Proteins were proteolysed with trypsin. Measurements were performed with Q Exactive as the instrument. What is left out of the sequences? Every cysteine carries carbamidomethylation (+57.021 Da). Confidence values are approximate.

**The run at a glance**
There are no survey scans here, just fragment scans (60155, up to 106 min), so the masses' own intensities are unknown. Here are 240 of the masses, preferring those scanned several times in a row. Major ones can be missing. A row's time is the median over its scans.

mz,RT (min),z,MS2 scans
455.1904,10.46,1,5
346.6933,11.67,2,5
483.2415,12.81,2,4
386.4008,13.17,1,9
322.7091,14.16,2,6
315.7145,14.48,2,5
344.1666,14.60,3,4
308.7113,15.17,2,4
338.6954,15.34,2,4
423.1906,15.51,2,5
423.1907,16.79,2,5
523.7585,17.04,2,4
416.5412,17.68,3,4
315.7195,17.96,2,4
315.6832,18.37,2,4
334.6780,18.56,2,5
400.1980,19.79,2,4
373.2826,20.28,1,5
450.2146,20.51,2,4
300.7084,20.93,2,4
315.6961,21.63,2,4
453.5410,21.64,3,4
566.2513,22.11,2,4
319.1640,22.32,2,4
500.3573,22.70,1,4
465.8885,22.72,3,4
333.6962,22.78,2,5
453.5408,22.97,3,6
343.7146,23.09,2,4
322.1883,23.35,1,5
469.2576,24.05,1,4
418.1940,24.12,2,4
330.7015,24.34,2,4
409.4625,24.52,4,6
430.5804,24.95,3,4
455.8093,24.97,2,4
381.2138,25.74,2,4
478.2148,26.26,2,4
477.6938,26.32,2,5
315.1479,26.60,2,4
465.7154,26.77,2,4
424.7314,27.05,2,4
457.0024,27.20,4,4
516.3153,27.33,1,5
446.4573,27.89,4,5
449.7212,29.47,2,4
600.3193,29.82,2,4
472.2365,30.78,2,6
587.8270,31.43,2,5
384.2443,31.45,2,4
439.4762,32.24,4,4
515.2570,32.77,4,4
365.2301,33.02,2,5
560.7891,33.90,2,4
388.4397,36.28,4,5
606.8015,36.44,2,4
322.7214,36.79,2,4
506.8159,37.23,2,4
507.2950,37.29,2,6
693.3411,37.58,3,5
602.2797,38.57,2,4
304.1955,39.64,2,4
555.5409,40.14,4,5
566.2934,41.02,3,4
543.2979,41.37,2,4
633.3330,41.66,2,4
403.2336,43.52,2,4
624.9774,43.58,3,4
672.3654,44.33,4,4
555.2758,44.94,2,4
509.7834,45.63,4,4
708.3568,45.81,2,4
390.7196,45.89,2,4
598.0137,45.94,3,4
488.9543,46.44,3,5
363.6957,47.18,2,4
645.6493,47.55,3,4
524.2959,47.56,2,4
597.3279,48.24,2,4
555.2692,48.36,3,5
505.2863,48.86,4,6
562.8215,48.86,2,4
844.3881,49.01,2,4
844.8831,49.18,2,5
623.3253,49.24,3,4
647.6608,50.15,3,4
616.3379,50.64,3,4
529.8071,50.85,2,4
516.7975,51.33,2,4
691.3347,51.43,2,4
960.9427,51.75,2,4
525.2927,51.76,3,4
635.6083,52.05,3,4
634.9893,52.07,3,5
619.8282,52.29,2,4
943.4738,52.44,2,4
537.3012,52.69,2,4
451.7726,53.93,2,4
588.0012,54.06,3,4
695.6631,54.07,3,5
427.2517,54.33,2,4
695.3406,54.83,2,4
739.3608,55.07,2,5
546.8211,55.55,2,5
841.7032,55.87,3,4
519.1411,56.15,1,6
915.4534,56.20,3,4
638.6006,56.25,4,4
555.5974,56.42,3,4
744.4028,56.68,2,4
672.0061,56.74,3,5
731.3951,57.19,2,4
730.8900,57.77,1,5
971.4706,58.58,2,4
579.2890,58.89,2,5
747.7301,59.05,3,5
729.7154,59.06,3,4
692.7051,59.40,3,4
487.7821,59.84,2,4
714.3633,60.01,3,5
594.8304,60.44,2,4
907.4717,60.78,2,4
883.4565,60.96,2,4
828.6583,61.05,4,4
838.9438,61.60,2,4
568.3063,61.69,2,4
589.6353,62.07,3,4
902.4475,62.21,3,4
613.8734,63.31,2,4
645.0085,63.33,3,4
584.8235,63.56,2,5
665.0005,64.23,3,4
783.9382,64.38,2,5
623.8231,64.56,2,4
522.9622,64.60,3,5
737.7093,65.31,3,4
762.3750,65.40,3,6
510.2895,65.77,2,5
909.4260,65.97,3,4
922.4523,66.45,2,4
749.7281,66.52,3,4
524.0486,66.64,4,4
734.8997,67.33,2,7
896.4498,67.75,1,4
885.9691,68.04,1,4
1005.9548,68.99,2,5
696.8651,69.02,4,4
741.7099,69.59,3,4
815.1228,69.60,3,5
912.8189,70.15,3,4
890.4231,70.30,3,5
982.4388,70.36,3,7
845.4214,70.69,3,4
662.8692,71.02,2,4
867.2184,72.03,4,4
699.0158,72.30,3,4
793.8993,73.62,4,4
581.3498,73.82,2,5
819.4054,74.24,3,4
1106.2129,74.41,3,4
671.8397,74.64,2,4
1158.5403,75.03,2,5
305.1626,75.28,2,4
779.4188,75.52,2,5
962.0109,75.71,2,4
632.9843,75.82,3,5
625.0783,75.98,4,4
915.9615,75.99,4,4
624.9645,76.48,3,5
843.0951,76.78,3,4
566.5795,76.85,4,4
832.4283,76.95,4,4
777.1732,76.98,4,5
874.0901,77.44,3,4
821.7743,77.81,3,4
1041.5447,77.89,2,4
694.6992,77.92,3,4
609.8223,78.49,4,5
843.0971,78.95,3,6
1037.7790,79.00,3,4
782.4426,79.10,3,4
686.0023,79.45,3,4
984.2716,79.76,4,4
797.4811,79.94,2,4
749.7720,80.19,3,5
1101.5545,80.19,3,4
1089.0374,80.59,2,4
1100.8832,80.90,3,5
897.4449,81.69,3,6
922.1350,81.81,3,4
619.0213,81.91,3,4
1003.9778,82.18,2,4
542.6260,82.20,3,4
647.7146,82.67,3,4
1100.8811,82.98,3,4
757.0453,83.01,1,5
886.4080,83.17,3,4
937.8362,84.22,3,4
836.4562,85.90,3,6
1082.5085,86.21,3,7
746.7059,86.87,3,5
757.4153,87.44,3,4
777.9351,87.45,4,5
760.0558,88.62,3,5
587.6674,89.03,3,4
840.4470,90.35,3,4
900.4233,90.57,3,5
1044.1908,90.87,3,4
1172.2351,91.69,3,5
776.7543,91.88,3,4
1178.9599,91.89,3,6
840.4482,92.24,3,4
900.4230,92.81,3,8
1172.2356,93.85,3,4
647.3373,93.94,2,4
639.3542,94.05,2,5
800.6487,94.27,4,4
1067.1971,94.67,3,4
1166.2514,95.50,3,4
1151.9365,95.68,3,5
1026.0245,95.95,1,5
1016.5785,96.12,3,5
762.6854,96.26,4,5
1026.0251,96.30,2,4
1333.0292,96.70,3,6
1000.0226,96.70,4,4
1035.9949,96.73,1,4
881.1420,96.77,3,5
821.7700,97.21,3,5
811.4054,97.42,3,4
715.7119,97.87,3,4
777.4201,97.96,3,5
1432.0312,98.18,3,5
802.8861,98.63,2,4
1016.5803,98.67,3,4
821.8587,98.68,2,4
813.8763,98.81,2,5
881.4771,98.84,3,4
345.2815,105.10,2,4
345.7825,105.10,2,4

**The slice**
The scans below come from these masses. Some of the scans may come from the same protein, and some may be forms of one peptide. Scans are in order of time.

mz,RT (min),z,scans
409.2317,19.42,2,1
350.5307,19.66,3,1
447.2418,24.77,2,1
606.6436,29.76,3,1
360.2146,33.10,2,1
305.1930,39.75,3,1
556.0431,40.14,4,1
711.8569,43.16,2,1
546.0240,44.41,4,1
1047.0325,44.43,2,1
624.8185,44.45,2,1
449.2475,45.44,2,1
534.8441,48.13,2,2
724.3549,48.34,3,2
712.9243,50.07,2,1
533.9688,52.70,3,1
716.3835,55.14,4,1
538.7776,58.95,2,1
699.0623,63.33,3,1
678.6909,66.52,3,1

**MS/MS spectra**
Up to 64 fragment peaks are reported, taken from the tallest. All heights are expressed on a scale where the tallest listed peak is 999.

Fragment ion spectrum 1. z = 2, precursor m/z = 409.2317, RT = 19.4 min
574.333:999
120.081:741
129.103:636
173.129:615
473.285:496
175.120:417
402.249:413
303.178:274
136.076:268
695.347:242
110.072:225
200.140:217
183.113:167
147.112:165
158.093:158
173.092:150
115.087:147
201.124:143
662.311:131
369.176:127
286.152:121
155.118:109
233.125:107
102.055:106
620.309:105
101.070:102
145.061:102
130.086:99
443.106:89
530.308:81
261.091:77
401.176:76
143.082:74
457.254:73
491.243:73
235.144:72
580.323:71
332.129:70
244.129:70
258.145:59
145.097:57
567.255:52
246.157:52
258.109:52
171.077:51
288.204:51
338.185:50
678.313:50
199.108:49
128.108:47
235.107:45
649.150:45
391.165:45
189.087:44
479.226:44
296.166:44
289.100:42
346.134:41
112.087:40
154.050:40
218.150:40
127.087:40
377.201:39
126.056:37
Possible sequences:
1) SGVTAVGAR (confidence 0.99)
Source protein: glutamate formimidoyltransferase (ftcD, A0A0B7GVZ6, Treponema phagedenis)
Annotated peaks:
574.333:999 y6
120.081:741 ?
129.103:636 ?
173.129:615 ?
473.285:496 y5
175.120:417 y1
402.249:413 y4
303.178:274 y3
136.076:268 ?
695.347:242 ?
110.072:225 ?
200.140:217 ?
183.113:167 ?
147.112:165 ?
158.093:158 y1-NH3
173.092:150 ?
115.087:147 ?
201.124:143 ?
662.311:131 ?
369.176:127 ?
286.152:121 y3-NH3
155.118:109 ?
233.125:107 ?
102.055:106 ?
620.309:105 ?
101.070:102 ?
145.061:102 b2
130.086:99 ?
443.106:89 ?
530.308:81 ?
261.091:77 ?
401.176:76 ?
143.082:74 ?
457.254:73 ?
491.243:73 ?
235.144:72 ?
580.323:71 ?
332.129:70 ?
244.129:70 b3
258.145:59 internal-GVT
145.097:57 ?
567.255:52 ?
246.157:52 y2
258.109:52 ?
171.077:51 ?
288.204:51 ?
338.185:50 ?
678.313:50 ?
199.108:49 ?
128.108:47 ?
235.107:45 ?
649.150:45 ?
391.165:45 ?
189.087:44 ?
479.226:44 ?
296.166:44 ?
289.100:42 ?
346.134:41 ?
112.087:40 immonium R-NH3
154.050:40 ?
218.150:40 ?
127.087:40 ?
377.201:39 ?
126.056:37 ?

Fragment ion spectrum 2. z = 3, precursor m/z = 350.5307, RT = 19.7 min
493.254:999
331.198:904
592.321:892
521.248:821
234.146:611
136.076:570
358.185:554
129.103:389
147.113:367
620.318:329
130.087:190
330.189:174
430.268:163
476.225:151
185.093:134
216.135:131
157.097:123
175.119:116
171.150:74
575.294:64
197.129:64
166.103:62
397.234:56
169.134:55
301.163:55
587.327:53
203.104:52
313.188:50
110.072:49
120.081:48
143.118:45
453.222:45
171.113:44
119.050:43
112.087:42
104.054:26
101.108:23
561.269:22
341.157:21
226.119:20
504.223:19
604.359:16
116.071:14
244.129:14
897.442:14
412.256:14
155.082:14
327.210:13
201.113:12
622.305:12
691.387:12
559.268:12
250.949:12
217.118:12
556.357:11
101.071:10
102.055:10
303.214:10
Possible sequences:
1) RSGGYVVPSK (confidence 0.99)
Source protein: DUF4105 domain-containing protein (FUT82_14445, A0AAE6M931, Treponema phagedenis)
Annotated peaks:
493.254:999 a5
331.198:904 y3
592.321:892 a6
521.248:821 b5
234.146:611 y2
136.076:570 immonium Y
358.185:554 b4
129.103:389 y1-H2O
147.113:367 y1
620.318:329 b6
130.087:190 y1-NH3
330.189:174 a4
430.268:163 y4
476.225:151 ?
185.093:134 internal-PS
216.135:131 y2-H2O
157.097:123 y3-H2O++
175.119:116 ?
171.150:74 ?
575.294:64 ?
197.129:64 internal-VP
166.103:62 y3++
397.234:56 ?
169.134:55 internal-VP-CO
301.163:55 b3
587.327:53 ?
203.104:52 ?
313.188:50 y3-H2O
110.072:49 ?
120.081:48 ?
143.118:45 ?
453.222:45 ?
171.113:44 ?
119.050:43 ?
112.087:42 immonium R-NH3
104.054:26 ?
101.108:23 immonium K
561.269:22 ?
341.157:21 b4-NH3
226.119:20 ?
504.223:19 b5-NH3
604.359:16 ?
116.071:14 ?
244.129:14 ?
897.442:14 ?
412.256:14 y4-H2O
155.082:14 ?
327.210:13 ?
201.113:12 ?
622.305:12 ?
691.387:12 ?
559.268:12 ?
250.949:12 ?
217.118:12 y2-NH3
556.357:11 ?
101.071:10 ?
102.055:10 ?
303.214:10 ?

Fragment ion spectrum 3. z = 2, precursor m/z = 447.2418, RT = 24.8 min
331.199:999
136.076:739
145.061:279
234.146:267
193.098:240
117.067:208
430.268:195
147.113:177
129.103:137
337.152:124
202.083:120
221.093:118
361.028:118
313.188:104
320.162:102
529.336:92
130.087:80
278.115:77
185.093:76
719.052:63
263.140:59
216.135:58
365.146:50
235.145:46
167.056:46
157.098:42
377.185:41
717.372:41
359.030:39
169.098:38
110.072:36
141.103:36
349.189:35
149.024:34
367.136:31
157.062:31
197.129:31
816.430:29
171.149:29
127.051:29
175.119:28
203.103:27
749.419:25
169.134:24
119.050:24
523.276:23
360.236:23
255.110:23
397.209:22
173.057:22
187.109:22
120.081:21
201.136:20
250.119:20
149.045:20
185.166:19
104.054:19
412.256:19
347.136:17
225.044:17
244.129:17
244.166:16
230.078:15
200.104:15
Against scan 2, the neutral mass is about 156.10 Da lighter. Shared peaks include scan 2's y1, y2, y3 and y4. Moved by the same mass: scan 2's b3 to 145.061 (b2 here), b4 to 202.083 (b3 here), b5 to 365.146 (b4 here).
Possible sequences:
1) SGGYVVPSK (confidence 0.99)
Source protein: DUF4105 domain-containing protein (FUT82_14445, A0AAE6M931, Treponema phagedenis)
Annotated peaks:
331.199:999 y3
136.076:739 immonium Y
145.061:279 b2
234.146:267 y2
193.098:240 internal-GY-CO
117.067:208 a2
430.268:195 y4
147.113:177 y1
129.103:137 y1-H2O
337.152:124 a4
202.083:120 b3
221.093:118 internal-GY
361.028:118 ?
313.188:104 y3-H2O
320.162:102 internal-GYV
529.336:92 y5
130.087:80 y1-NH3
278.115:77 internal-GGY
185.093:76 internal-PS
719.052:63 ?
263.140:59 internal-YV
216.135:58 y2-H2O
365.146:50 b4
235.145:46 internal-YV-CO
167.056:46 ?
157.098:42 internal-PS-CO
377.185:41 internal-GGYV
717.372:41 ?
359.030:39 ?
169.098:38 ?
110.072:36 ?
141.103:36 ?
349.189:35 ?
149.024:34 ?
367.136:31 ?
157.062:31 ?
197.129:31 internal-VP
816.430:29 ?
171.149:29 ?
127.051:29 b2-H2O
175.119:28 ?
203.103:27 ?
749.419:25 y7
169.134:24 internal-VP-CO
119.050:24 ?
523.276:23 ?
360.236:23 ?
255.110:23 ?
397.209:22 ?
173.057:22 ?
187.109:22 ?
120.081:21 ?
201.136:20 ?
250.119:20 ?
149.045:20 ?
185.166:19 ?
104.054:19 ?
412.256:19 y4-H2O
347.136:17 b4-H2O
225.044:17 ?
244.129:17 ?
244.166:16 ?
230.078:15 ?
200.104:15 ?

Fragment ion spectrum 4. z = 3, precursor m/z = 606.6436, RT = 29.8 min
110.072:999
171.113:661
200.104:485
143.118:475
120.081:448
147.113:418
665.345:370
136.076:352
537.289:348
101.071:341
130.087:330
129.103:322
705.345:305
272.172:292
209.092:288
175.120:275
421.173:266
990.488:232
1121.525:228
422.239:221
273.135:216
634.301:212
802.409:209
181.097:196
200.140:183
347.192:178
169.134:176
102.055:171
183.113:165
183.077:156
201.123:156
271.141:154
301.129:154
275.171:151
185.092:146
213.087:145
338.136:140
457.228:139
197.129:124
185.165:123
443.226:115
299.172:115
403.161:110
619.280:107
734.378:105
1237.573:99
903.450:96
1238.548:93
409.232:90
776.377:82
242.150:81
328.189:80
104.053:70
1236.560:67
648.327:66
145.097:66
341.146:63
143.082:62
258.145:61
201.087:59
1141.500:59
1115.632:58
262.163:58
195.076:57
Possible sequences:
1) VAAQVIDMSTHQGAHPR (confidence 0.99)
Source protein: glutamate formimidoyltransferase (ftcD, A0A0B7GVZ6, Treponema phagedenis)
Annotated peaks:
110.072:999 immonium H
171.113:661 b2
200.104:485 ?
143.118:475 a2
120.081:448 ?
147.113:418 ?
665.345:370 y6
136.076:352 ?
537.289:348 y5
101.071:341 immonium Q
130.087:330 ?
129.103:322 ?
705.345:305 b14++
272.172:292 y2
209.092:288 ?
175.120:275 y1
421.173:266 ?
990.488:232 y9
1121.525:228 y10
422.239:221 ?
273.135:216 ?
634.301:212 ?
802.409:209 y7
181.097:196 ?
200.140:183 ?
347.192:178 ?
169.134:176 ?
102.055:171 ?
183.113:165 ?
183.077:156 ?
201.123:156 ?
271.141:154 internal-AAQ
301.129:154 ?
275.171:151 ?
185.092:146 ?
213.087:145 ?
338.136:140 ?
457.228:139 ?
197.129:124 ?
185.165:123 ?
443.226:115 y8-H2O++
299.172:115 internal-AQV
403.161:110 ?
619.280:107 ?
734.378:105 ?
1237.573:99 y11 M+1
903.450:96 y8
1238.548:93 ?
409.232:90 y3
776.377:82 ?
242.150:81 b3
328.189:80 internal-VID
104.053:70 immonium M
1236.560:67 y11
648.327:66 y6-NH3
145.097:66 ?
341.146:63 ?
143.082:62 ?
258.145:61 ?
201.087:59 ?
1141.500:59 ?
1115.632:58 ?
262.163:58 ?
195.076:57 ?

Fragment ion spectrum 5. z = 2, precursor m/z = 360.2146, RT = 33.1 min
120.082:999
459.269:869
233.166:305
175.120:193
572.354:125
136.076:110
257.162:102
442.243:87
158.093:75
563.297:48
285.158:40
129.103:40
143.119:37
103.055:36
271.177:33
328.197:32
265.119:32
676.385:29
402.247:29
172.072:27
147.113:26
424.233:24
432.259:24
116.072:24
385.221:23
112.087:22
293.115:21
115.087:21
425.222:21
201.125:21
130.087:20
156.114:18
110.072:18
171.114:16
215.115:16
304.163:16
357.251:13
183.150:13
Possible sequences:
1) FIGGGLR (confidence 0.99)
Source protein: glutamate formimidoyltransferase (ftcD, A0A0B7GVZ6, Treponema phagedenis)
Annotated peaks:
120.082:999 immonium F
459.269:869 y5
233.166:305 a2
175.120:193 y1
572.354:125 y6
136.076:110 ?
257.162:102 ?
442.243:87 y5-NH3
158.093:75 y1-NH3
563.297:48 ?
285.158:40 internal-IGGG
129.103:40 ?
143.119:37 internal-IG-CO
103.055:36 ?
271.177:33 y2-NH3
328.197:32 y3-NH3
265.119:32 ?
676.385:29 ?
402.247:29 y4
172.072:27 internal-GGG
147.113:26 ?
424.233:24 ?
432.259:24 ?
116.072:24 ?
385.221:23 y4-NH3
112.087:22 immonium R-NH3
293.115:21 ?
115.087:21 ?
425.222:21 ?
201.125:21 ?
130.087:20 ?
156.114:18 ?
110.072:18 ?
171.114:16 internal-IG
215.115:16 ?
304.163:16 ?
357.251:13 ?
183.150:13 ?

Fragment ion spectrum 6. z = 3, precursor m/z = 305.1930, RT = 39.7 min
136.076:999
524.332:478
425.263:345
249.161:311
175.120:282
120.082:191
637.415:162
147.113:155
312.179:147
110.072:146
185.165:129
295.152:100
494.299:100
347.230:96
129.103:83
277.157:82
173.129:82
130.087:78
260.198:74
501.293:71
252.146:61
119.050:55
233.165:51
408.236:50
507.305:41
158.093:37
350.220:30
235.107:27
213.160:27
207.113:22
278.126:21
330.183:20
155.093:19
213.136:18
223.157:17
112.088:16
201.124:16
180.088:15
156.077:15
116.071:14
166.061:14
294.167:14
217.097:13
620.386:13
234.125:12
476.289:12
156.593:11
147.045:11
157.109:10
Possible sequences:
1) LYLVLHR (confidence 0.99)
Source protein: DUF4105 domain-containing protein (FUT82_14445, A0AAE6M931, Treponema phagedenis)
Annotated peaks:
136.076:999 immonium Y
524.332:478 y4
425.263:345 y3
249.161:311 a2
175.120:282 y1
120.082:191 ?
637.415:162 y5
147.113:155 ?
312.179:147 y2
110.072:146 immonium H
185.165:129 internal-LV-CO
295.152:100 y2-NH3
494.299:100 ?
347.230:96 ?
129.103:83 ?
277.157:82 b2
173.129:82 ?
130.087:78 ?
260.198:74 ?
501.293:71 ?
252.146:61 ?
119.050:55 ?
233.165:51 ?
408.236:50 y3-NH3
507.305:41 y4-NH3
158.093:37 y1-NH3
350.220:30 internal-VLH
235.107:27 ?
213.160:27 internal-LV
207.113:22 ?
278.126:21 ?
330.183:20 ?
155.093:19 ?
213.136:18 y3++
223.157:17 ?
112.088:16 immonium R-NH3
201.124:16 ?
180.088:15 ?
156.077:15 ?
116.071:14 ?
166.061:14 ?
294.167:14 y2-H2O
217.097:13 ?
620.386:13 y5-NH3
234.125:12 ?
476.289:12 ?
156.593:11 y2++
147.045:11 ?
157.109:10 y1-H2O

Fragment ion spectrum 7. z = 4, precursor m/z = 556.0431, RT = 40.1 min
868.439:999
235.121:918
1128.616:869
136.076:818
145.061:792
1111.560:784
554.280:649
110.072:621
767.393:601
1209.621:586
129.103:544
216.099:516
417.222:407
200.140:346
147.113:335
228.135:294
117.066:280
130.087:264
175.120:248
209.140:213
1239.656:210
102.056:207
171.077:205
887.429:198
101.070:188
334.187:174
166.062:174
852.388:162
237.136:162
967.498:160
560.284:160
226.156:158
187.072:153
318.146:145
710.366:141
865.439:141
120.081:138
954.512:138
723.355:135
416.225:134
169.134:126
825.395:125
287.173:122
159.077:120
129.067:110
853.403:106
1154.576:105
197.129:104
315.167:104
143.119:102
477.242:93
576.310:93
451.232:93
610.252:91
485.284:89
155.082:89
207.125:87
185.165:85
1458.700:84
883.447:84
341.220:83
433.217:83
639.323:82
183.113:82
Possible sequences:
1) KNPGYYELQPVSRPAGMSVK (confidence 0.90)
Source protein: DUF4105 domain-containing protein (FUT82_14445, A0AAE6M931, Treponema phagedenis)
Annotated peaks:
868.439:999 ?
235.121:918 ?
1128.616:869 y11
136.076:818 immonium Y
145.061:792 ?
1111.560:784 ?
554.280:649 ?
110.072:621 ?
767.393:601 ?
1209.621:586 ?
129.103:544 y1-H2O
216.099:516 ?
417.222:407 ?
200.140:346 ?
147.113:335 y1
228.135:294 ?
117.066:280 ?
130.087:264 y1-NH3
175.120:248 ?
209.140:213 ?
1239.656:210 y12-NH3
102.056:207 immonium E
171.077:205 ?
887.429:198 ?
101.070:188 immonium Q
334.187:174 ?
166.062:174 ?
852.388:162 b7
237.136:162 ?
967.498:160 ?
560.284:160 b5
226.156:158 ?
187.072:153 ?
318.146:145 ?
710.366:141 ?
865.439:141 ?
120.081:138 ?
954.512:138 ?
723.355:135 b6
416.225:134 ?
169.134:126 ?
825.395:125 ?
287.173:122 ?
159.077:120 ?
129.067:110 ?
853.403:106 ?
1154.576:105 ?
197.129:104 ?
315.167:104 ?
143.119:102 ?
477.242:93 ?
576.310:93 ?
451.232:93 ?
610.252:91 ?
485.284:89 ?
155.082:89 ?
207.125:87 ?
185.165:85 ?
1458.700:84 ?
883.447:84 ?
341.220:83 ?
433.217:83 ?
639.323:82 ?
183.113:82 ?
Likely also present: SGAVIPHVYAAGEVTGGVHGANR [z=4] - b2 145.061, y1 175.120, b3 216.099, b4 315.167, y4 417.222, y5 554.280, y7 710.366, y8 767.393, y9 868.439

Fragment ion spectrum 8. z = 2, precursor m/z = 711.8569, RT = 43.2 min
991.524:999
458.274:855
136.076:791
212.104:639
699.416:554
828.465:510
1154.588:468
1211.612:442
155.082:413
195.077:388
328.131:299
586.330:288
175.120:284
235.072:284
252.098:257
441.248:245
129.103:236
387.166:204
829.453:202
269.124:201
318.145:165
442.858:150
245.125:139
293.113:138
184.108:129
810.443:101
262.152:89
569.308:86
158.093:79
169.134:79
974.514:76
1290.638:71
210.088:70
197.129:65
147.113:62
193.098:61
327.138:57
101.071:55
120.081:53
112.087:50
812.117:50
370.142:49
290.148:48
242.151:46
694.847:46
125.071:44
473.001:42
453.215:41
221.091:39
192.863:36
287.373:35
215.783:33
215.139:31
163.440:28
Possible sequences:
1) NPGYYELQPVSR (confidence 0.99)
Source protein: DUF4105 domain-containing protein (FUT82_14445, A0AAE6M931, Treponema phagedenis)
Annotated peaks:
991.524:999 y8
458.274:855 y4
136.076:791 immonium Y
212.104:639 b2
699.416:554 y6
828.465:510 y7
1154.588:468 y9
1211.612:442 y10
155.082:413 internal-PG
195.077:388 b2-NH3
328.131:299 ?
586.330:288 y5
175.120:284 y1
235.072:284 ?
252.098:257 b3-NH3
441.248:245 y4-NH3
129.103:236 ?
387.166:204 ?
829.453:202 ?
269.124:201 b3
318.145:165 internal-PGY
442.858:150 ?
245.125:139 y2-NH3
293.113:138 internal-YE
184.108:129 a2
810.443:101 y7-H2O
262.152:89 y2
569.308:86 y5-NH3
158.093:79 y1-NH3
169.134:79 internal-PV-CO
974.514:76 ?
1290.638:71 y11-H2O
210.088:70 ?
197.129:65 internal-PV
147.113:62 ?
193.098:61 internal-GY-CO
327.138:57 ?
101.071:55 immonium Q
120.081:53 ?
112.087:50 immonium R-NH3
812.117:50 ?
370.142:49 ?
290.148:48 ?
242.151:46 internal-LQ
694.847:46 ?
125.071:44 ?
473.001:42 ?
453.215:41 ?
221.091:39 internal-GY
192.863:36 ?
287.373:35 ?
215.783:33 ?
215.139:31 ?
163.440:28 ?

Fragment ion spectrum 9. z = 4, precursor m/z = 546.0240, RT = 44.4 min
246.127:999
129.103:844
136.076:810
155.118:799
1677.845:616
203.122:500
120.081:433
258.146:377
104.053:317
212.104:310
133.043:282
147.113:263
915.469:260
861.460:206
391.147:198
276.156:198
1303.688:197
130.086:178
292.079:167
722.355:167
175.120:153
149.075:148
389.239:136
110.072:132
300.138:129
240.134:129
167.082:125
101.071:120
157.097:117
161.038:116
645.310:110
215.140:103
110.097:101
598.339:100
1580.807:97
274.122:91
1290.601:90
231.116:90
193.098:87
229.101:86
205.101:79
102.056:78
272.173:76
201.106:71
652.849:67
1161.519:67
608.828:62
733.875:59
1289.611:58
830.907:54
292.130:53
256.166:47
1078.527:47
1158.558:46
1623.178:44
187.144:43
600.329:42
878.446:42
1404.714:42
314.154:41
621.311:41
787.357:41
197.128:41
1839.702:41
Possible sequences:
1) VMCIPNYSEGRDLEKIEK (confidence 0.99)
Source protein: glutamate formimidoyltransferase (ftcD, A0A0B7GVZ6, Treponema phagedenis)
Annotated peaks:
246.127:999 ?
129.103:844 y1-H2O
136.076:810 immonium Y
155.118:799 ?
1677.845:616 y14
203.122:500 a2
120.081:433 ?
258.146:377 y2-H2O
104.053:317 immonium M
212.104:310 ?
133.043:282 immonium C(cam)
147.113:263 y1
915.469:260 ?
861.460:206 ?
391.147:198 b3
276.156:198 y2
1303.688:197 y11
130.086:178 y1-NH3
292.079:167 ?
722.355:167 ?
175.120:153 ?
149.075:148 ?
389.239:136 y3
110.072:132 ?
300.138:129 ?
240.134:129 ?
167.082:125 ?
101.071:120 ?
157.097:117 ?
161.038:116 ?
645.310:110 ?
215.140:103 ?
110.097:101 ?
598.339:100 ?
1580.807:97 y13
274.122:91 ?
1290.601:90 ?
231.116:90 b2
193.098:87 ?
229.101:86 ?
205.101:79 ?
102.056:78 immonium E
272.173:76 ?
201.106:71 ?
652.849:67 ?
1161.519:67 ?
608.828:62 y10++
733.875:59 y12++
1289.611:58 ?
830.907:54 y14-NH3++
292.130:53 ?
256.166:47 ?
1078.527:47 ?
1158.558:46 ?
1623.178:44 ?
187.144:43 ?
600.329:42 ?
878.446:42 ?
1404.714:42 ?
314.154:41 ?
621.311:41 ?
787.357:41 ?
197.128:41 ?
1839.702:41 ?

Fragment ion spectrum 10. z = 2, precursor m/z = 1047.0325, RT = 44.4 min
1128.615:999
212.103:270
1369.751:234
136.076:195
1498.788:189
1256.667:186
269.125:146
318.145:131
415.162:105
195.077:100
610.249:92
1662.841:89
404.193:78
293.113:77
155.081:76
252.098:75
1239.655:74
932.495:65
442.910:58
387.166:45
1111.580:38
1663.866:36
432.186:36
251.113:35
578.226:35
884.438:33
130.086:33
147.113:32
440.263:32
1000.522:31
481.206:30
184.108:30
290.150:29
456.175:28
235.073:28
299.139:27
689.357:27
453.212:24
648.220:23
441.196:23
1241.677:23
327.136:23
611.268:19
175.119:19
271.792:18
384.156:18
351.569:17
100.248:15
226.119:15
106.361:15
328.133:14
Compared with scan 7, this peptide measures about 128.09 Da lighter. Shared peaks include that scan's y1 and y11. Moved by the same mass: that scan's b5 to 432.186 (b4 here).
Possible sequences:
1) NPGYYELQPVSRPAGMSVK (confidence 0.99)
Source protein: DUF4105 domain-containing protein (FUT82_14445, A0AAE6M931, Treponema phagedenis)
Annotated peaks:
1128.615:999 y11
212.103:270 b2
1369.751:234 y13
136.076:195 immonium Y
1498.788:189 y14
1256.667:186 y12
269.125:146 b3
318.145:131 internal-PGY
415.162:105 b4-NH3
195.077:100 b2-NH3
610.249:92 internal-PGYYE
1662.841:89 ?
404.193:78 a4
293.113:77 internal-YE
155.081:76 internal-PG
252.098:75 b3-NH3
1239.655:74 y12-NH3
932.495:65 y9
442.910:58 ?
387.166:45 ?
1111.580:38 y11-NH3
1663.866:36 ?
432.186:36 b4
251.113:35 b3-H2O
578.226:35 b5-NH3
884.438:33 ?
130.086:33 y1-NH3
147.113:32 y1
440.263:32 ?
1000.522:31 ?
481.206:30 internal-PGYY
184.108:30 a2
290.150:29 ?
456.175:28 internal-YYE
235.073:28 ?
299.139:27 ?
689.357:27 y7
453.212:24 ?
648.220:23 ?
441.196:23 ?
1241.677:23 ?
327.136:23 ?
611.268:19 ?
175.119:19 ?
271.792:18 ?
384.156:18 internal-GYY
351.569:17 ?
100.248:15 ?
226.119:15 internal-QP
106.361:15 ?
328.133:14 ?

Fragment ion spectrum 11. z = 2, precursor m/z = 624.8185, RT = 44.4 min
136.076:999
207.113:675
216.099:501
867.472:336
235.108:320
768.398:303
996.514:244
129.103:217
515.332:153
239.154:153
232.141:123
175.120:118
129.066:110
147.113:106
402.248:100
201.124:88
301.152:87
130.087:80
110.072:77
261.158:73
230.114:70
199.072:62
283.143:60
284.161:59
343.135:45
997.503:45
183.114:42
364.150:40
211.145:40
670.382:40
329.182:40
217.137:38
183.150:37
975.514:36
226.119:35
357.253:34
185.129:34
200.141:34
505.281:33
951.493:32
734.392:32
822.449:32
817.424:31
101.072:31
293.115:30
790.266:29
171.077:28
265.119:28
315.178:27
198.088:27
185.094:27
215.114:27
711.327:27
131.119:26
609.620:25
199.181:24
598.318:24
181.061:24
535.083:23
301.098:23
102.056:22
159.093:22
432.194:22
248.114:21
Possible sequences: unassigned

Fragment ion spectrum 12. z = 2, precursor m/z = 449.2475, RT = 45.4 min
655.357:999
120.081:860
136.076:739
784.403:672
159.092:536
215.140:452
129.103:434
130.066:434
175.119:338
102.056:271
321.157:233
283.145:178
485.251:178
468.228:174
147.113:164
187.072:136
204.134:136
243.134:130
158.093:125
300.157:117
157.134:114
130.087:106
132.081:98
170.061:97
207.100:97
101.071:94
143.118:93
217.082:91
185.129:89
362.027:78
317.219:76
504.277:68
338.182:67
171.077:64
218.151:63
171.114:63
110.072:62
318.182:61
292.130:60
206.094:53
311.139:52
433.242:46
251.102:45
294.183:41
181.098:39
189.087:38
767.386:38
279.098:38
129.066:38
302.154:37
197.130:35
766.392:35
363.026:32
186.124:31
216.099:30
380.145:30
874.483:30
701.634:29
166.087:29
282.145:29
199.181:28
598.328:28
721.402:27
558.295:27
Possible sequences:
1) IEGIFYR (confidence 0.99)
Source protein: Pseudouridine synthase (FUT82_10500, A0AAE6IWA6, Treponema phagedenis)
Annotated peaks:
655.357:999 y5
120.081:860 immonium F
136.076:739 immonium Y
784.403:672 y6
159.092:536 ?
215.140:452 a2
129.103:434 ?
130.066:434 ?
175.119:338 y1
102.056:271 immonium E
321.157:233 y2-NH3
283.145:178 internal-FY-CO
485.251:178 y3
468.228:174 y3-NH3
147.113:164 ?
187.072:136 internal-EG
204.134:136 ?
243.134:130 b2
158.093:125 y1-NH3
300.157:117 b3
157.134:114 ?
130.087:106 ?
132.081:98 ?
170.061:97 ?
207.100:97 ?
101.071:94 ?
143.118:93 internal-GI-CO
217.082:91 ?
185.129:89 ?
362.027:78 ?
317.219:76 ?
504.277:68 ?
338.182:67 y2
171.077:64 ?
218.151:63 ?
171.114:63 internal-GI
110.072:62 ?
318.182:61 internal-GIF
292.130:60 ?
206.094:53 ?
311.139:52 internal-FY
433.242:46 ?
251.102:45 ?
294.183:41 ?
181.098:39 ?
189.087:38 ?
767.386:38 ?
279.098:38 ?
129.066:38 ?
302.154:37 ?
197.130:35 ?
766.392:35 y6-H2O
363.026:32 ?
186.124:31 ?
216.099:30 ?
380.145:30 ?
874.483:30 ?
701.634:29 ?
166.087:29 ?
282.145:29 b3-H2O
199.181:28 ?
598.328:28 ?
721.402:27 ?
558.295:27 ?

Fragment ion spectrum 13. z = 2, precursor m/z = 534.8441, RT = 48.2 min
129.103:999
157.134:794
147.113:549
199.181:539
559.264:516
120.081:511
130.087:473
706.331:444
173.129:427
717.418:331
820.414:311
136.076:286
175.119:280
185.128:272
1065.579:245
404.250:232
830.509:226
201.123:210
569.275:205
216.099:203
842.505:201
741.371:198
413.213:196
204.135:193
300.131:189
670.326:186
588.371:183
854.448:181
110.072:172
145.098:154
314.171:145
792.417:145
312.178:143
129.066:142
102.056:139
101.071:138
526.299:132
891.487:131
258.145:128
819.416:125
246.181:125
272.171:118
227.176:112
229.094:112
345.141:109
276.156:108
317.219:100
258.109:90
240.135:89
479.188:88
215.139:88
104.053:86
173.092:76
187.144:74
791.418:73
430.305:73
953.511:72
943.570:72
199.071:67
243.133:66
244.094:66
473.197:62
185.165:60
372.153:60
Possible sequences:
1) IINNALLLGK (confidence 0.99)
Source protein: DUF4760 domain-containing protein (FUT82_05135, A0AAE6M8E1, Treponema phagedenis)
Annotated peaks:
129.103:999 y1-H2O
157.134:794 ?
147.113:549 y1
199.181:539 a2
559.264:516 ?
120.081:511 ?
130.087:473 y1-NH3
706.331:444 ?
173.129:427 ?
717.418:331 ?
820.414:311 ?
136.076:286 ?
175.119:280 ?
185.128:272 ?
1065.579:245 ?
404.250:232 ?
830.509:226 ?
201.123:210 ?
569.275:205 ?
216.099:203 ?
842.505:201 y8
741.371:198 ?
413.213:196 ?
204.135:193 y2
300.131:189 ?
670.326:186 ?
588.371:183 ?
854.448:181 ?
110.072:172 ?
145.098:154 ?
314.171:145 ?
792.417:145 ?
312.178:143 ?
129.066:142 ?
102.056:139 ?
101.071:138 ?
526.299:132 b5
891.487:131 ?
258.145:128 ?
819.416:125 ?
246.181:125 ?
272.171:118 ?
227.176:112 b2
229.094:112 ?
345.141:109 ?
276.156:108 ?
317.219:100 y3
258.109:90 ?
240.135:89 ?
479.188:88 ?
215.139:88 ?
104.053:86 ?
173.092:76 ?
187.144:74 ?
791.418:73 ?
430.305:73 y4
953.511:72 ?
943.570:72 ?
199.071:67 ?
243.133:66 ?
244.094:66 ?
473.197:62 ?
185.165:60 ?
372.153:60 ?

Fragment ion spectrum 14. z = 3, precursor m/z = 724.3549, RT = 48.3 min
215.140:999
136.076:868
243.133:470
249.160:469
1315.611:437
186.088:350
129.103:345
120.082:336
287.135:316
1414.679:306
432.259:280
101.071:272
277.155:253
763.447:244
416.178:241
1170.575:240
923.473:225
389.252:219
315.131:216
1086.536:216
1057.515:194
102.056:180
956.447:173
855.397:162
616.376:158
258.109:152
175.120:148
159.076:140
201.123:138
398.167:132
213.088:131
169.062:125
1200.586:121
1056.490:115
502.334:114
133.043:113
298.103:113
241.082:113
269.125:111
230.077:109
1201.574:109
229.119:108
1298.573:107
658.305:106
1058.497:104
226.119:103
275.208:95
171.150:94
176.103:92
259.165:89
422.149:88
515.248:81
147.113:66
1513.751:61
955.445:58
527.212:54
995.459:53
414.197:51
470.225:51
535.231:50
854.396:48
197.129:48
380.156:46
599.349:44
Possible sequences:
1) IETGQEVVDNYCFNLNKK (confidence 0.99)
Source protein: DUF4760 domain-containing protein (FUT82_05135, A0AAE6M8E1, Treponema phagedenis)
Annotated peaks:
215.140:999 a2
136.076:868 immonium Y
243.133:470 b2
249.160:469 ?
1315.611:437 y10
186.088:350 internal-GQ
129.103:345 y1-H2O
120.082:336 immonium F
287.135:316 internal-TGQ
1414.679:306 y11
432.259:280 ?
101.071:272 immonium Q
277.155:253 ?
763.447:244 y6
416.178:241 internal-ETGQ
1170.575:240 ?
923.473:225 y7
389.252:219 y3
315.131:216 internal-GQE
1086.536:216 y8
1057.515:194 ?
102.056:180 immonium E
956.447:173 y16-NH3++
855.397:162 ?
616.376:158 y5
258.109:152 internal-QE
175.120:148 ?
159.076:140 internal-TG
201.123:138 internal-EV-CO
398.167:132 ?
213.088:131 ?
169.062:125 ?
1200.586:121 y9
1056.490:115 ?
502.334:114 y4
133.043:113 immonium C(cam)
298.103:113 ?
241.082:113 ?
269.125:111 internal-TGQ-H2O
230.077:109 internal-DN
1201.574:109 ?
229.119:108 internal-EV
1298.573:107 y10-NH3
658.305:106 b6
1058.497:104 ?
226.119:103 ?
275.208:95 y2
171.150:94 ?
176.103:92 ?
259.165:89 ?
422.149:88 internal-CFN
515.248:81 ?
147.113:66 y1
1513.751:61 y12
955.445:58 ?
527.212:54 ?
995.459:53 ?
414.197:51 internal-GQEV
470.225:51 ?
535.231:50 internal-CFNL
854.396:48 ?
197.129:48 ?
380.156:46 ?
599.349:44 y5-NH3

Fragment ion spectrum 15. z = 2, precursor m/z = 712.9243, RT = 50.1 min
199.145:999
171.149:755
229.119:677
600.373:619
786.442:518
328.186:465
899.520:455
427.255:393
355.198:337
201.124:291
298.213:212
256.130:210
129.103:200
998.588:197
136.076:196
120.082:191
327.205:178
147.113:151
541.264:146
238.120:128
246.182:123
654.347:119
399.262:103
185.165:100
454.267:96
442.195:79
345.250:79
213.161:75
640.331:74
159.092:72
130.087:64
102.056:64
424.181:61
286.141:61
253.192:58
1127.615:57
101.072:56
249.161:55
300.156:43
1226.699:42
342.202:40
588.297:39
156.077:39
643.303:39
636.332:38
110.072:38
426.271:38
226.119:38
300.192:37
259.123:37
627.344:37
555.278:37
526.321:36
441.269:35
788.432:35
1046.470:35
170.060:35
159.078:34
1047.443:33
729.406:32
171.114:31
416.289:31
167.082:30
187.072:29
Possible sequences:
1) VVVEVIGEPSAVVK (confidence 0.99)
Source protein: glutamate formimidoyltransferase (ftcD, A0A0B7GVZ6, Treponema phagedenis)
Annotated peaks:
199.145:999 b2
171.149:755 a2
229.119:677 internal-VE
600.373:619 y6
786.442:518 y8
328.186:465 internal-VVE
899.520:455 y9
427.255:393 b4
355.198:337 internal-PSAV
201.124:291 internal-VE-CO
298.213:212 b3
256.130:210 internal-PSA
129.103:200 y1-H2O
998.588:197 y10
136.076:196 ?
120.082:191 ?
327.205:178 ?
147.113:151 y1
541.264:146 ?
238.120:128 internal-PSA-H2O
246.182:123 y2
654.347:119 ?
399.262:103 y4-NH3
185.165:100 internal-VI-CO
454.267:96 internal-PSAVV
442.195:79 ?
345.250:79 y3
213.161:75 internal-VI
640.331:74 ?
159.092:72 ?
130.087:64 y1-NH3
102.056:64 immonium E
424.181:61 ?
286.141:61 ?
253.192:58 ?
1127.615:57 ?
101.072:56 ?
249.161:55 ?
300.156:43 internal-IGE
1226.699:42 y12
342.202:40 internal-EVI
588.297:39 ?
156.077:39 ?
643.303:39 ?
636.332:38 ?
110.072:38 ?
426.271:38 ?
226.119:38 ?
300.192:37 ?
259.123:37 ?
627.344:37 ?
555.278:37 ?
526.321:36 b5
441.269:35 internal-VEVI
788.432:35 ?
1046.470:35 ?
170.060:35 ?
159.078:34 internal-SA
1047.443:33 ?
729.406:32 y7
171.114:31 internal-IG
416.289:31 y4
167.082:30 ?
187.072:29 internal-GE

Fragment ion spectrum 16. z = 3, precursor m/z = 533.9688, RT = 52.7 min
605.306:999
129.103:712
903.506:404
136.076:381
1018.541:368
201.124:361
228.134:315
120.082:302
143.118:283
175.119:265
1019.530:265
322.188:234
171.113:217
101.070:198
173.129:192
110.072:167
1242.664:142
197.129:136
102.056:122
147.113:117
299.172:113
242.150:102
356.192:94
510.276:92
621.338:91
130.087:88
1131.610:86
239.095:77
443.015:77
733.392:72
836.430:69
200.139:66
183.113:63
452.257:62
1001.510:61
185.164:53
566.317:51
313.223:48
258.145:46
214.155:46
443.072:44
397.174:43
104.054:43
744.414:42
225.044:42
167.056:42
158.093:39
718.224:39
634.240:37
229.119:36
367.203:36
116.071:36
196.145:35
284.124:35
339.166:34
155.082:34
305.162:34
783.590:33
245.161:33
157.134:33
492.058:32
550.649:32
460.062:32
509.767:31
Possible sequences:
1) IGGIQLN[+0.9840]GLKPGEFR (confidence 0.90)
Source protein: Pseudouridine synthase (FUT82_10500, A0AAE6IWA6, Treponema phagedenis)
Annotated peaks:
605.306:999 y5
129.103:712 ?
903.506:404 y8
136.076:381 ?
1018.541:368 y9
201.124:361 internal-LN[+0.9840]-CO
228.134:315 b3
120.082:302 immonium F
143.118:283 a2
175.119:265 y1
1019.530:265 ?
322.188:234 y2
171.113:217 b2
101.070:198 immonium Q
173.129:192 ?
110.072:167 ?
1242.664:142 y11-NH3
197.129:136 ?
102.056:122 immonium E
147.113:117 ?
299.172:113 internal-GIQ
242.150:102 internal-IQ
356.192:94 internal-GGIQ
510.276:92 ?
621.338:91 y11-H2O++
130.087:88 ?
1131.610:86 y10
239.095:77 ?
443.015:77 ?
733.392:72 y6
836.430:69 ?
200.139:66 a3
183.113:63 ?
452.257:62 y8++
1001.510:61 y9-NH3
185.164:53 ?
566.317:51 y10++
313.223:48 ?
258.145:46 ?
214.155:46 internal-IQ-CO
443.072:44 ?
397.174:43 ?
104.054:43 ?
744.414:42 ?
225.044:42 ?
167.056:42 ?
158.093:39 y1-NH3
718.224:39 ?
634.240:37 ?
229.119:36 internal-LN[+0.9840]
367.203:36 y6++
116.071:36 ?
196.145:35 ?
284.124:35 internal-PGE
339.166:34 ?
155.082:34 internal-PG
305.162:34 y2-NH3
783.590:33 ?
245.161:33 ?
157.134:33 ?
492.058:32 ?
550.649:32 ?
460.062:32 ?
509.767:31 y9++

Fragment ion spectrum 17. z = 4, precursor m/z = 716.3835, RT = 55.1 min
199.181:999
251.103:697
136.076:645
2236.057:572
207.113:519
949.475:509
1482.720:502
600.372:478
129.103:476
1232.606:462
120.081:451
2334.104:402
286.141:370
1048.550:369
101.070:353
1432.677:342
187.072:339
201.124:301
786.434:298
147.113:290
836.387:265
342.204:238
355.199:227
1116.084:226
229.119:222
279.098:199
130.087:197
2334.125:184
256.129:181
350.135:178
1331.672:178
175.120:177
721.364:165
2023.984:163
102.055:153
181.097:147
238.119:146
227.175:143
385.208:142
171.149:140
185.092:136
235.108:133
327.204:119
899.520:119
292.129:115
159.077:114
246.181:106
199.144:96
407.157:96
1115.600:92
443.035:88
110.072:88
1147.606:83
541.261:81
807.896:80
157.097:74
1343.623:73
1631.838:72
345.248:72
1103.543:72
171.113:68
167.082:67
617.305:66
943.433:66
Relative to scan 15, this peptide measures about 1437.67 Da heavier. The peaks in common include scan 15's y1, y2, y3, y6, y8 and y9.
Possible sequences:
1) LIDYQPDADHNRVVVEVIGEPSAVVK (confidence 0.90)
Source protein: glutamate formimidoyltransferase (ftcD, A0A0B7GVZ6, Treponema phagedenis)
Annotated peaks:
199.181:999 a2
251.103:697 ?
136.076:645 immonium Y
2236.057:572 ?
207.113:519 ?
949.475:509 ?
1482.720:502 ?
600.372:478 y6
129.103:476 y1-H2O
1232.606:462 ?
120.081:451 ?
2334.104:402 ?
286.141:370 ?
1048.550:369 ?
101.070:353 immonium Q
1432.677:342 ?
187.072:339 ?
201.124:301 ?
786.434:298 y8
147.113:290 y1
836.387:265 ?
342.204:238 b3
355.199:227 internal-PSAV
1116.084:226 ?
229.119:222 ?
279.098:199 ?
130.087:197 y1-NH3
2334.125:184 ?
256.129:181 internal-PSA
350.135:178 ?
1331.672:178 ?
175.120:177 ?
721.364:165 ?
2023.984:163 ?
102.055:153 immonium E
181.097:147 ?
238.119:146 internal-PSA-H2O
227.175:143 b2
385.208:142 y8-NH3++
171.149:140 ?
185.092:136 ?
235.108:133 ?
327.204:119 ?
899.520:119 y9
292.129:115 ?
159.077:114 ?
246.181:106 y2
199.144:96 ?
407.157:96 internal-DYQ
1115.600:92 y21++
443.035:88 ?
110.072:88 immonium H
1147.606:83 ?
541.261:81 ?
807.896:80 ?
157.097:74 ?
1343.623:73 ?
1631.838:72 ?
345.248:72 y3
1103.543:72 ?
171.113:68 ?
167.082:67 ?
617.305:66 ?
943.433:66 ?
Likely also present: GEVVVIDENFGVR [z=2] - y1 175.120, b2 187.072, b3 286.141, y6 721.364, y7 836.387, y8 949.475, y10 1147.606

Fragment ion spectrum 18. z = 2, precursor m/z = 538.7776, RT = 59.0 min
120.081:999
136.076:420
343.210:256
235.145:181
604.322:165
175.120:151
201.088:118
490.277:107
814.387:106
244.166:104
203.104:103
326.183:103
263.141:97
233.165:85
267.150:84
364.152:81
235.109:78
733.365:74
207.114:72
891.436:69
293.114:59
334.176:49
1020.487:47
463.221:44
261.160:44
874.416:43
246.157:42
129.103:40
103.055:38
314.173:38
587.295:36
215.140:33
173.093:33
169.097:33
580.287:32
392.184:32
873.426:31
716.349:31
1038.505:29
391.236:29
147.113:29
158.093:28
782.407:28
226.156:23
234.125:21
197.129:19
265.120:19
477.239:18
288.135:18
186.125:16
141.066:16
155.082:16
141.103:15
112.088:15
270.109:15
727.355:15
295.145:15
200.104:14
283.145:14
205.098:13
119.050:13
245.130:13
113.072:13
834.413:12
Possible sequences:
1) FFYEVFPK (confidence 0.90)
Source protein: DUF4760 domain-containing protein (FUT82_05135, A0AAE6M8E1, Treponema phagedenis)
Annotated peaks:
120.081:999 immonium F
136.076:420 immonium Y
343.210:256 ?
235.145:181 ?
604.322:165 ?
175.120:151 ?
201.088:118 ?
490.277:107 ?
814.387:106 ?
244.166:104 y2
203.104:103 ?
326.183:103 ?
263.141:97 ?
233.165:85 ?
267.150:84 a2
364.152:81 ?
235.109:78 ?
733.365:74 ?
207.114:72 ?
891.436:69 ?
293.114:59 ?
334.176:49 ?
1020.487:47 ?
463.221:44 ?
261.160:44 ?
874.416:43 ?
246.157:42 ?
129.103:40 y1-H2O
103.055:38 ?
314.173:38 ?
587.295:36 ?
215.140:33 ?
173.093:33 ?
169.097:33 ?
580.287:32 ?
392.184:32 internal-YEV
873.426:31 ?
716.349:31 ?
1038.505:29 ?
391.236:29 y3
147.113:29 y1
158.093:28 ?
782.407:28 y6
226.156:23 y2-H2O
234.125:21 ?
197.129:19 ?
265.120:19 ?
477.239:18 ?
288.135:18 ?
186.125:16 ?
141.066:16 ?
155.082:16 ?
141.103:15 ?
112.088:15 ?
270.109:15 ?
727.355:15 ?
295.145:15 b2
200.104:14 ?
283.145:14 ?
205.098:13 ?
119.050:13 ?
245.130:13 ?
113.072:13 ?
834.413:12 ?
Likely also present: VYAEIFGTENFPAR [z=3] - y1 175.120, y2 246.157, b2 263.141, b3 334.176, y3 343.210, b4 463.221, y4 490.277, y5 604.322, y6 733.365, y7 834.413, y8 891.436, y9 1038.505

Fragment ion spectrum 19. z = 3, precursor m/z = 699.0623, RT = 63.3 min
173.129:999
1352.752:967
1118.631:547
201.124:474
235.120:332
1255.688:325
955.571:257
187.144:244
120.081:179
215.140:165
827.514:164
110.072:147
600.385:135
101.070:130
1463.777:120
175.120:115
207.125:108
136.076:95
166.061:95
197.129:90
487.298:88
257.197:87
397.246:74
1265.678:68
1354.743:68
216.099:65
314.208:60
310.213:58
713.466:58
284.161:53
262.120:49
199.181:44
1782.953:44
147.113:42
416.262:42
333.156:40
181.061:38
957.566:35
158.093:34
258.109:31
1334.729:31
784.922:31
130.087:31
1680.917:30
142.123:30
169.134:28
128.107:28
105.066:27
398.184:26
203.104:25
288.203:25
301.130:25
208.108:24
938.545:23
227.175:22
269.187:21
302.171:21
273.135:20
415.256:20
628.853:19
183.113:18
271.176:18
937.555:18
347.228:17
Possible sequences:
1) SLLTLSQPHYQNILAQIR (confidence 0.99)
Source protein: DUF4760 domain-containing protein (FUT82_05135, A0AAE6M8E1, Treponema phagedenis)
Annotated peaks:
173.129:999 a2
1352.752:967 y11
1118.631:547 y9
201.124:474 b2
235.120:332 internal-PH
1255.688:325 y10
955.571:257 y8
187.144:244 internal-LT-CO
120.081:179 ?
215.140:165 internal-LT
827.514:164 y7
110.072:147 immonium H
600.385:135 y5
101.070:130 immonium Q
1463.777:120 y12-NH3
175.120:115 y1
207.125:108 internal-PH-CO
136.076:95 immonium Y
166.061:95 ?
197.129:90 internal-LT-H2O
487.298:88 y4
257.197:87 ?
397.246:74 b4-H2O
1265.678:68 ?
1354.743:68 ?
216.099:65 internal-SQ
314.208:60 b3
310.213:58 ?
713.466:58 y6
284.161:53 internal-TLS-H2O
262.120:49 ?
199.181:44 internal-LL-CO
1782.953:44 ?
147.113:42 ?
416.262:42 y3
333.156:40 ?
181.061:38 ?
957.566:35 ?
158.093:34 y1-NH3
258.109:31 ?
1334.729:31 ?
784.922:31 ?
130.087:31 ?
1680.917:30 y14
142.123:30 ?
169.134:28 ?
128.107:28 ?
105.066:27 ?
398.184:26 internal-PHY
203.104:25 ?
288.203:25 y2
301.130:25 internal-HY
208.108:24 ?
938.545:23 y8-NH3
227.175:22 internal-LL
269.187:21 ?
302.171:21 internal-TLS
273.135:20 internal-HY-CO
415.256:20 b4
628.853:19 ?
183.113:18 b2-H2O
271.176:18 y2-NH3
937.555:18 ?
347.228:17 ?

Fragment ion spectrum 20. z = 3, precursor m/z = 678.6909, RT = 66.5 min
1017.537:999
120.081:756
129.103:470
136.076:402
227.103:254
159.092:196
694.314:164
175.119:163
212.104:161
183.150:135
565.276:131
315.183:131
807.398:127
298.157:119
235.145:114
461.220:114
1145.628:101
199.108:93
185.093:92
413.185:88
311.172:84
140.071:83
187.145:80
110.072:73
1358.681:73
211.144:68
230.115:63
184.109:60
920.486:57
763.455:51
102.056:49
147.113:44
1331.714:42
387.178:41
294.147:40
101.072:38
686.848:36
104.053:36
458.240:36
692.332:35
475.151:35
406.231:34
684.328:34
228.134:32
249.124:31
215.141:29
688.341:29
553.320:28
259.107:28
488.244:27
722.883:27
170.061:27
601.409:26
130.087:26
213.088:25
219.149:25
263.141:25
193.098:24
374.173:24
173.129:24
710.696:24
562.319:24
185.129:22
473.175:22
Possible sequences:
1) QTVFPEWKPLLEGGFER with an M+1 precursor (confidence 0.99)
Source protein: Anaerobic ribonucleoside-triphosphate reductase (nrdD, A0A0B7GYI7, Treponema phagedenis)
Annotated peaks:
1017.537:999 y9
120.081:756 immonium F
129.103:470 ?
136.076:402 ?
227.103:254 internal-PE
159.092:196 immonium W
694.314:164 y6
175.119:163 y1
212.104:161 b2-H2O
183.150:135 internal-PL-CO
565.276:131 y5
315.183:131 internal-WK
807.398:127 y7
298.157:119 ?
235.145:114 ?
461.220:114 ?
1145.628:101 y10
199.108:93 internal-PE-CO
185.093:92 ?
413.185:88 internal-PEW
311.172:84 b3-H2O
140.071:83 ?
187.145:80 ?
110.072:73 ?
1358.681:73 ?
211.144:68 internal-PL
230.115:63 b2
184.109:60 ?
920.486:57 y8
763.455:51 ?
102.056:49 immonium E
147.113:44 ?
1331.714:42 y11
387.178:41 ?
294.147:40 ?
101.072:38 a1
686.848:36 ?
104.053:36 ?
458.240:36 b4-H2O
692.332:35 ?
475.151:35 ?
406.231:34 ?
684.328:34 b6-H2O
228.134:32 ?
249.124:31 ?
215.141:29 ?
688.341:29 ?
553.320:28 ?
259.107:28 ?
488.244:27 ?
722.883:27 ?
170.061:27 ?
601.409:26 ?
130.087:26 ?
213.088:25 b2-NH3
219.149:25 ?
263.141:25 ?
193.098:24 ?
374.173:24 internal-FPE
173.129:24 ?
710.696:24 ?
562.319:24 ?
185.129:22 ?
473.175:22 ?

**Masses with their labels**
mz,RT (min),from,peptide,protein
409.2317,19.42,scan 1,SGVTAVGAR,ftcD
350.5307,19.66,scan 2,RSGGYVVPSK,DUF4105 domain-containing protein (A0AAE6M931)
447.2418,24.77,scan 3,SGGYVVPSK,DUF4105 domain-containing protein (A0AAE6M931)
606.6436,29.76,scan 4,VAAQVIDMSTHQGAHPR,ftcD
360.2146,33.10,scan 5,FIGGGLR,ftcD
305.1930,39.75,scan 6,LYLVLHR,DUF4105 domain-containing protein (A0AAE6M931)
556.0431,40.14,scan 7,KNPGYYELQPVSRPAGMSVK,DUF4105 domain-containing protein (A0AAE6M931)
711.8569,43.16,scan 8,NPGYYELQPVSR,DUF4105 domain-containing protein (A0AAE6M931)
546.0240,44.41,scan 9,VMCIPNYSEGRDLEKIEK,ftcD
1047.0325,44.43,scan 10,NPGYYELQPVSRPAGMSVK,DUF4105 domain-containing protein (A0AAE6M931)
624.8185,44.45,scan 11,unknown,-
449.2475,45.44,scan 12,IEGIFYR,Pseudouridine synthase (A0AAE6IWA6)
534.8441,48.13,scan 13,IINNALLLGK,DUF4760 domain-containing protein (A0AAE6M8E1)
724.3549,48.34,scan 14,IETGQEVVDNYCFNLNKK,DUF4760 domain-containing protein (A0AAE6M8E1)
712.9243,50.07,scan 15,VVVEVIGEPSAVVK,ftcD
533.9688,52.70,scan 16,IGGIQLN[+0.9840]GLKPGEFR,Pseudouridine synthase (A0AAE6IWA6)
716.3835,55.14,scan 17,LIDYQPDADHNRVVVEVIGEPSAVVK,ftcD
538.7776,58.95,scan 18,FFYEVFPK,DUF4760 domain-containing protein (A0AAE6M8E1)
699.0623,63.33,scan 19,SLLTLSQPHYQNILAQIR,DUF4760 domain-containing protein (A0AAE6M8E1)
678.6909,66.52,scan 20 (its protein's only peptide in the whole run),QTVFPEWKPLLEGGFER with an M+1 precursor,nrdD (rests on one peptide)

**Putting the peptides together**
- Scans 1, 4, 5, 9, 15 and 17: 6 peptides of glutamate formimidoyltransferase (ftcD, A0A0B7GVZ6, Treponema phagedenis). These scans cover residues 4-21, 34-59, 67-83, 169-177 and 204-210 of its 297 residues.
- Scans 2, 3, 6, 7, 8 and 10: 6 peptides of DUF4105 domain-containing protein (FUT82_14445, A0AAE6M931, Treponema phagedenis). These scans cover residues 116-135, 155-161 and 173-182 of its 193 residues.
- Scans 12 and 16: 2 peptides of Pseudouridine synthase (FUT82_10500, A0AAE6IWA6, Treponema phagedenis). These scans cover residues 162-168 and 211-225 of its 241 residues.
- Scans 13, 14, 18 and 19: 4 peptides of DUF4760 domain-containing protein (FUT82_05135, A0AAE6M8E1, Treponema phagedenis). These scans cover residues 41-48, 120-129 and 144-179 of its 195 residues.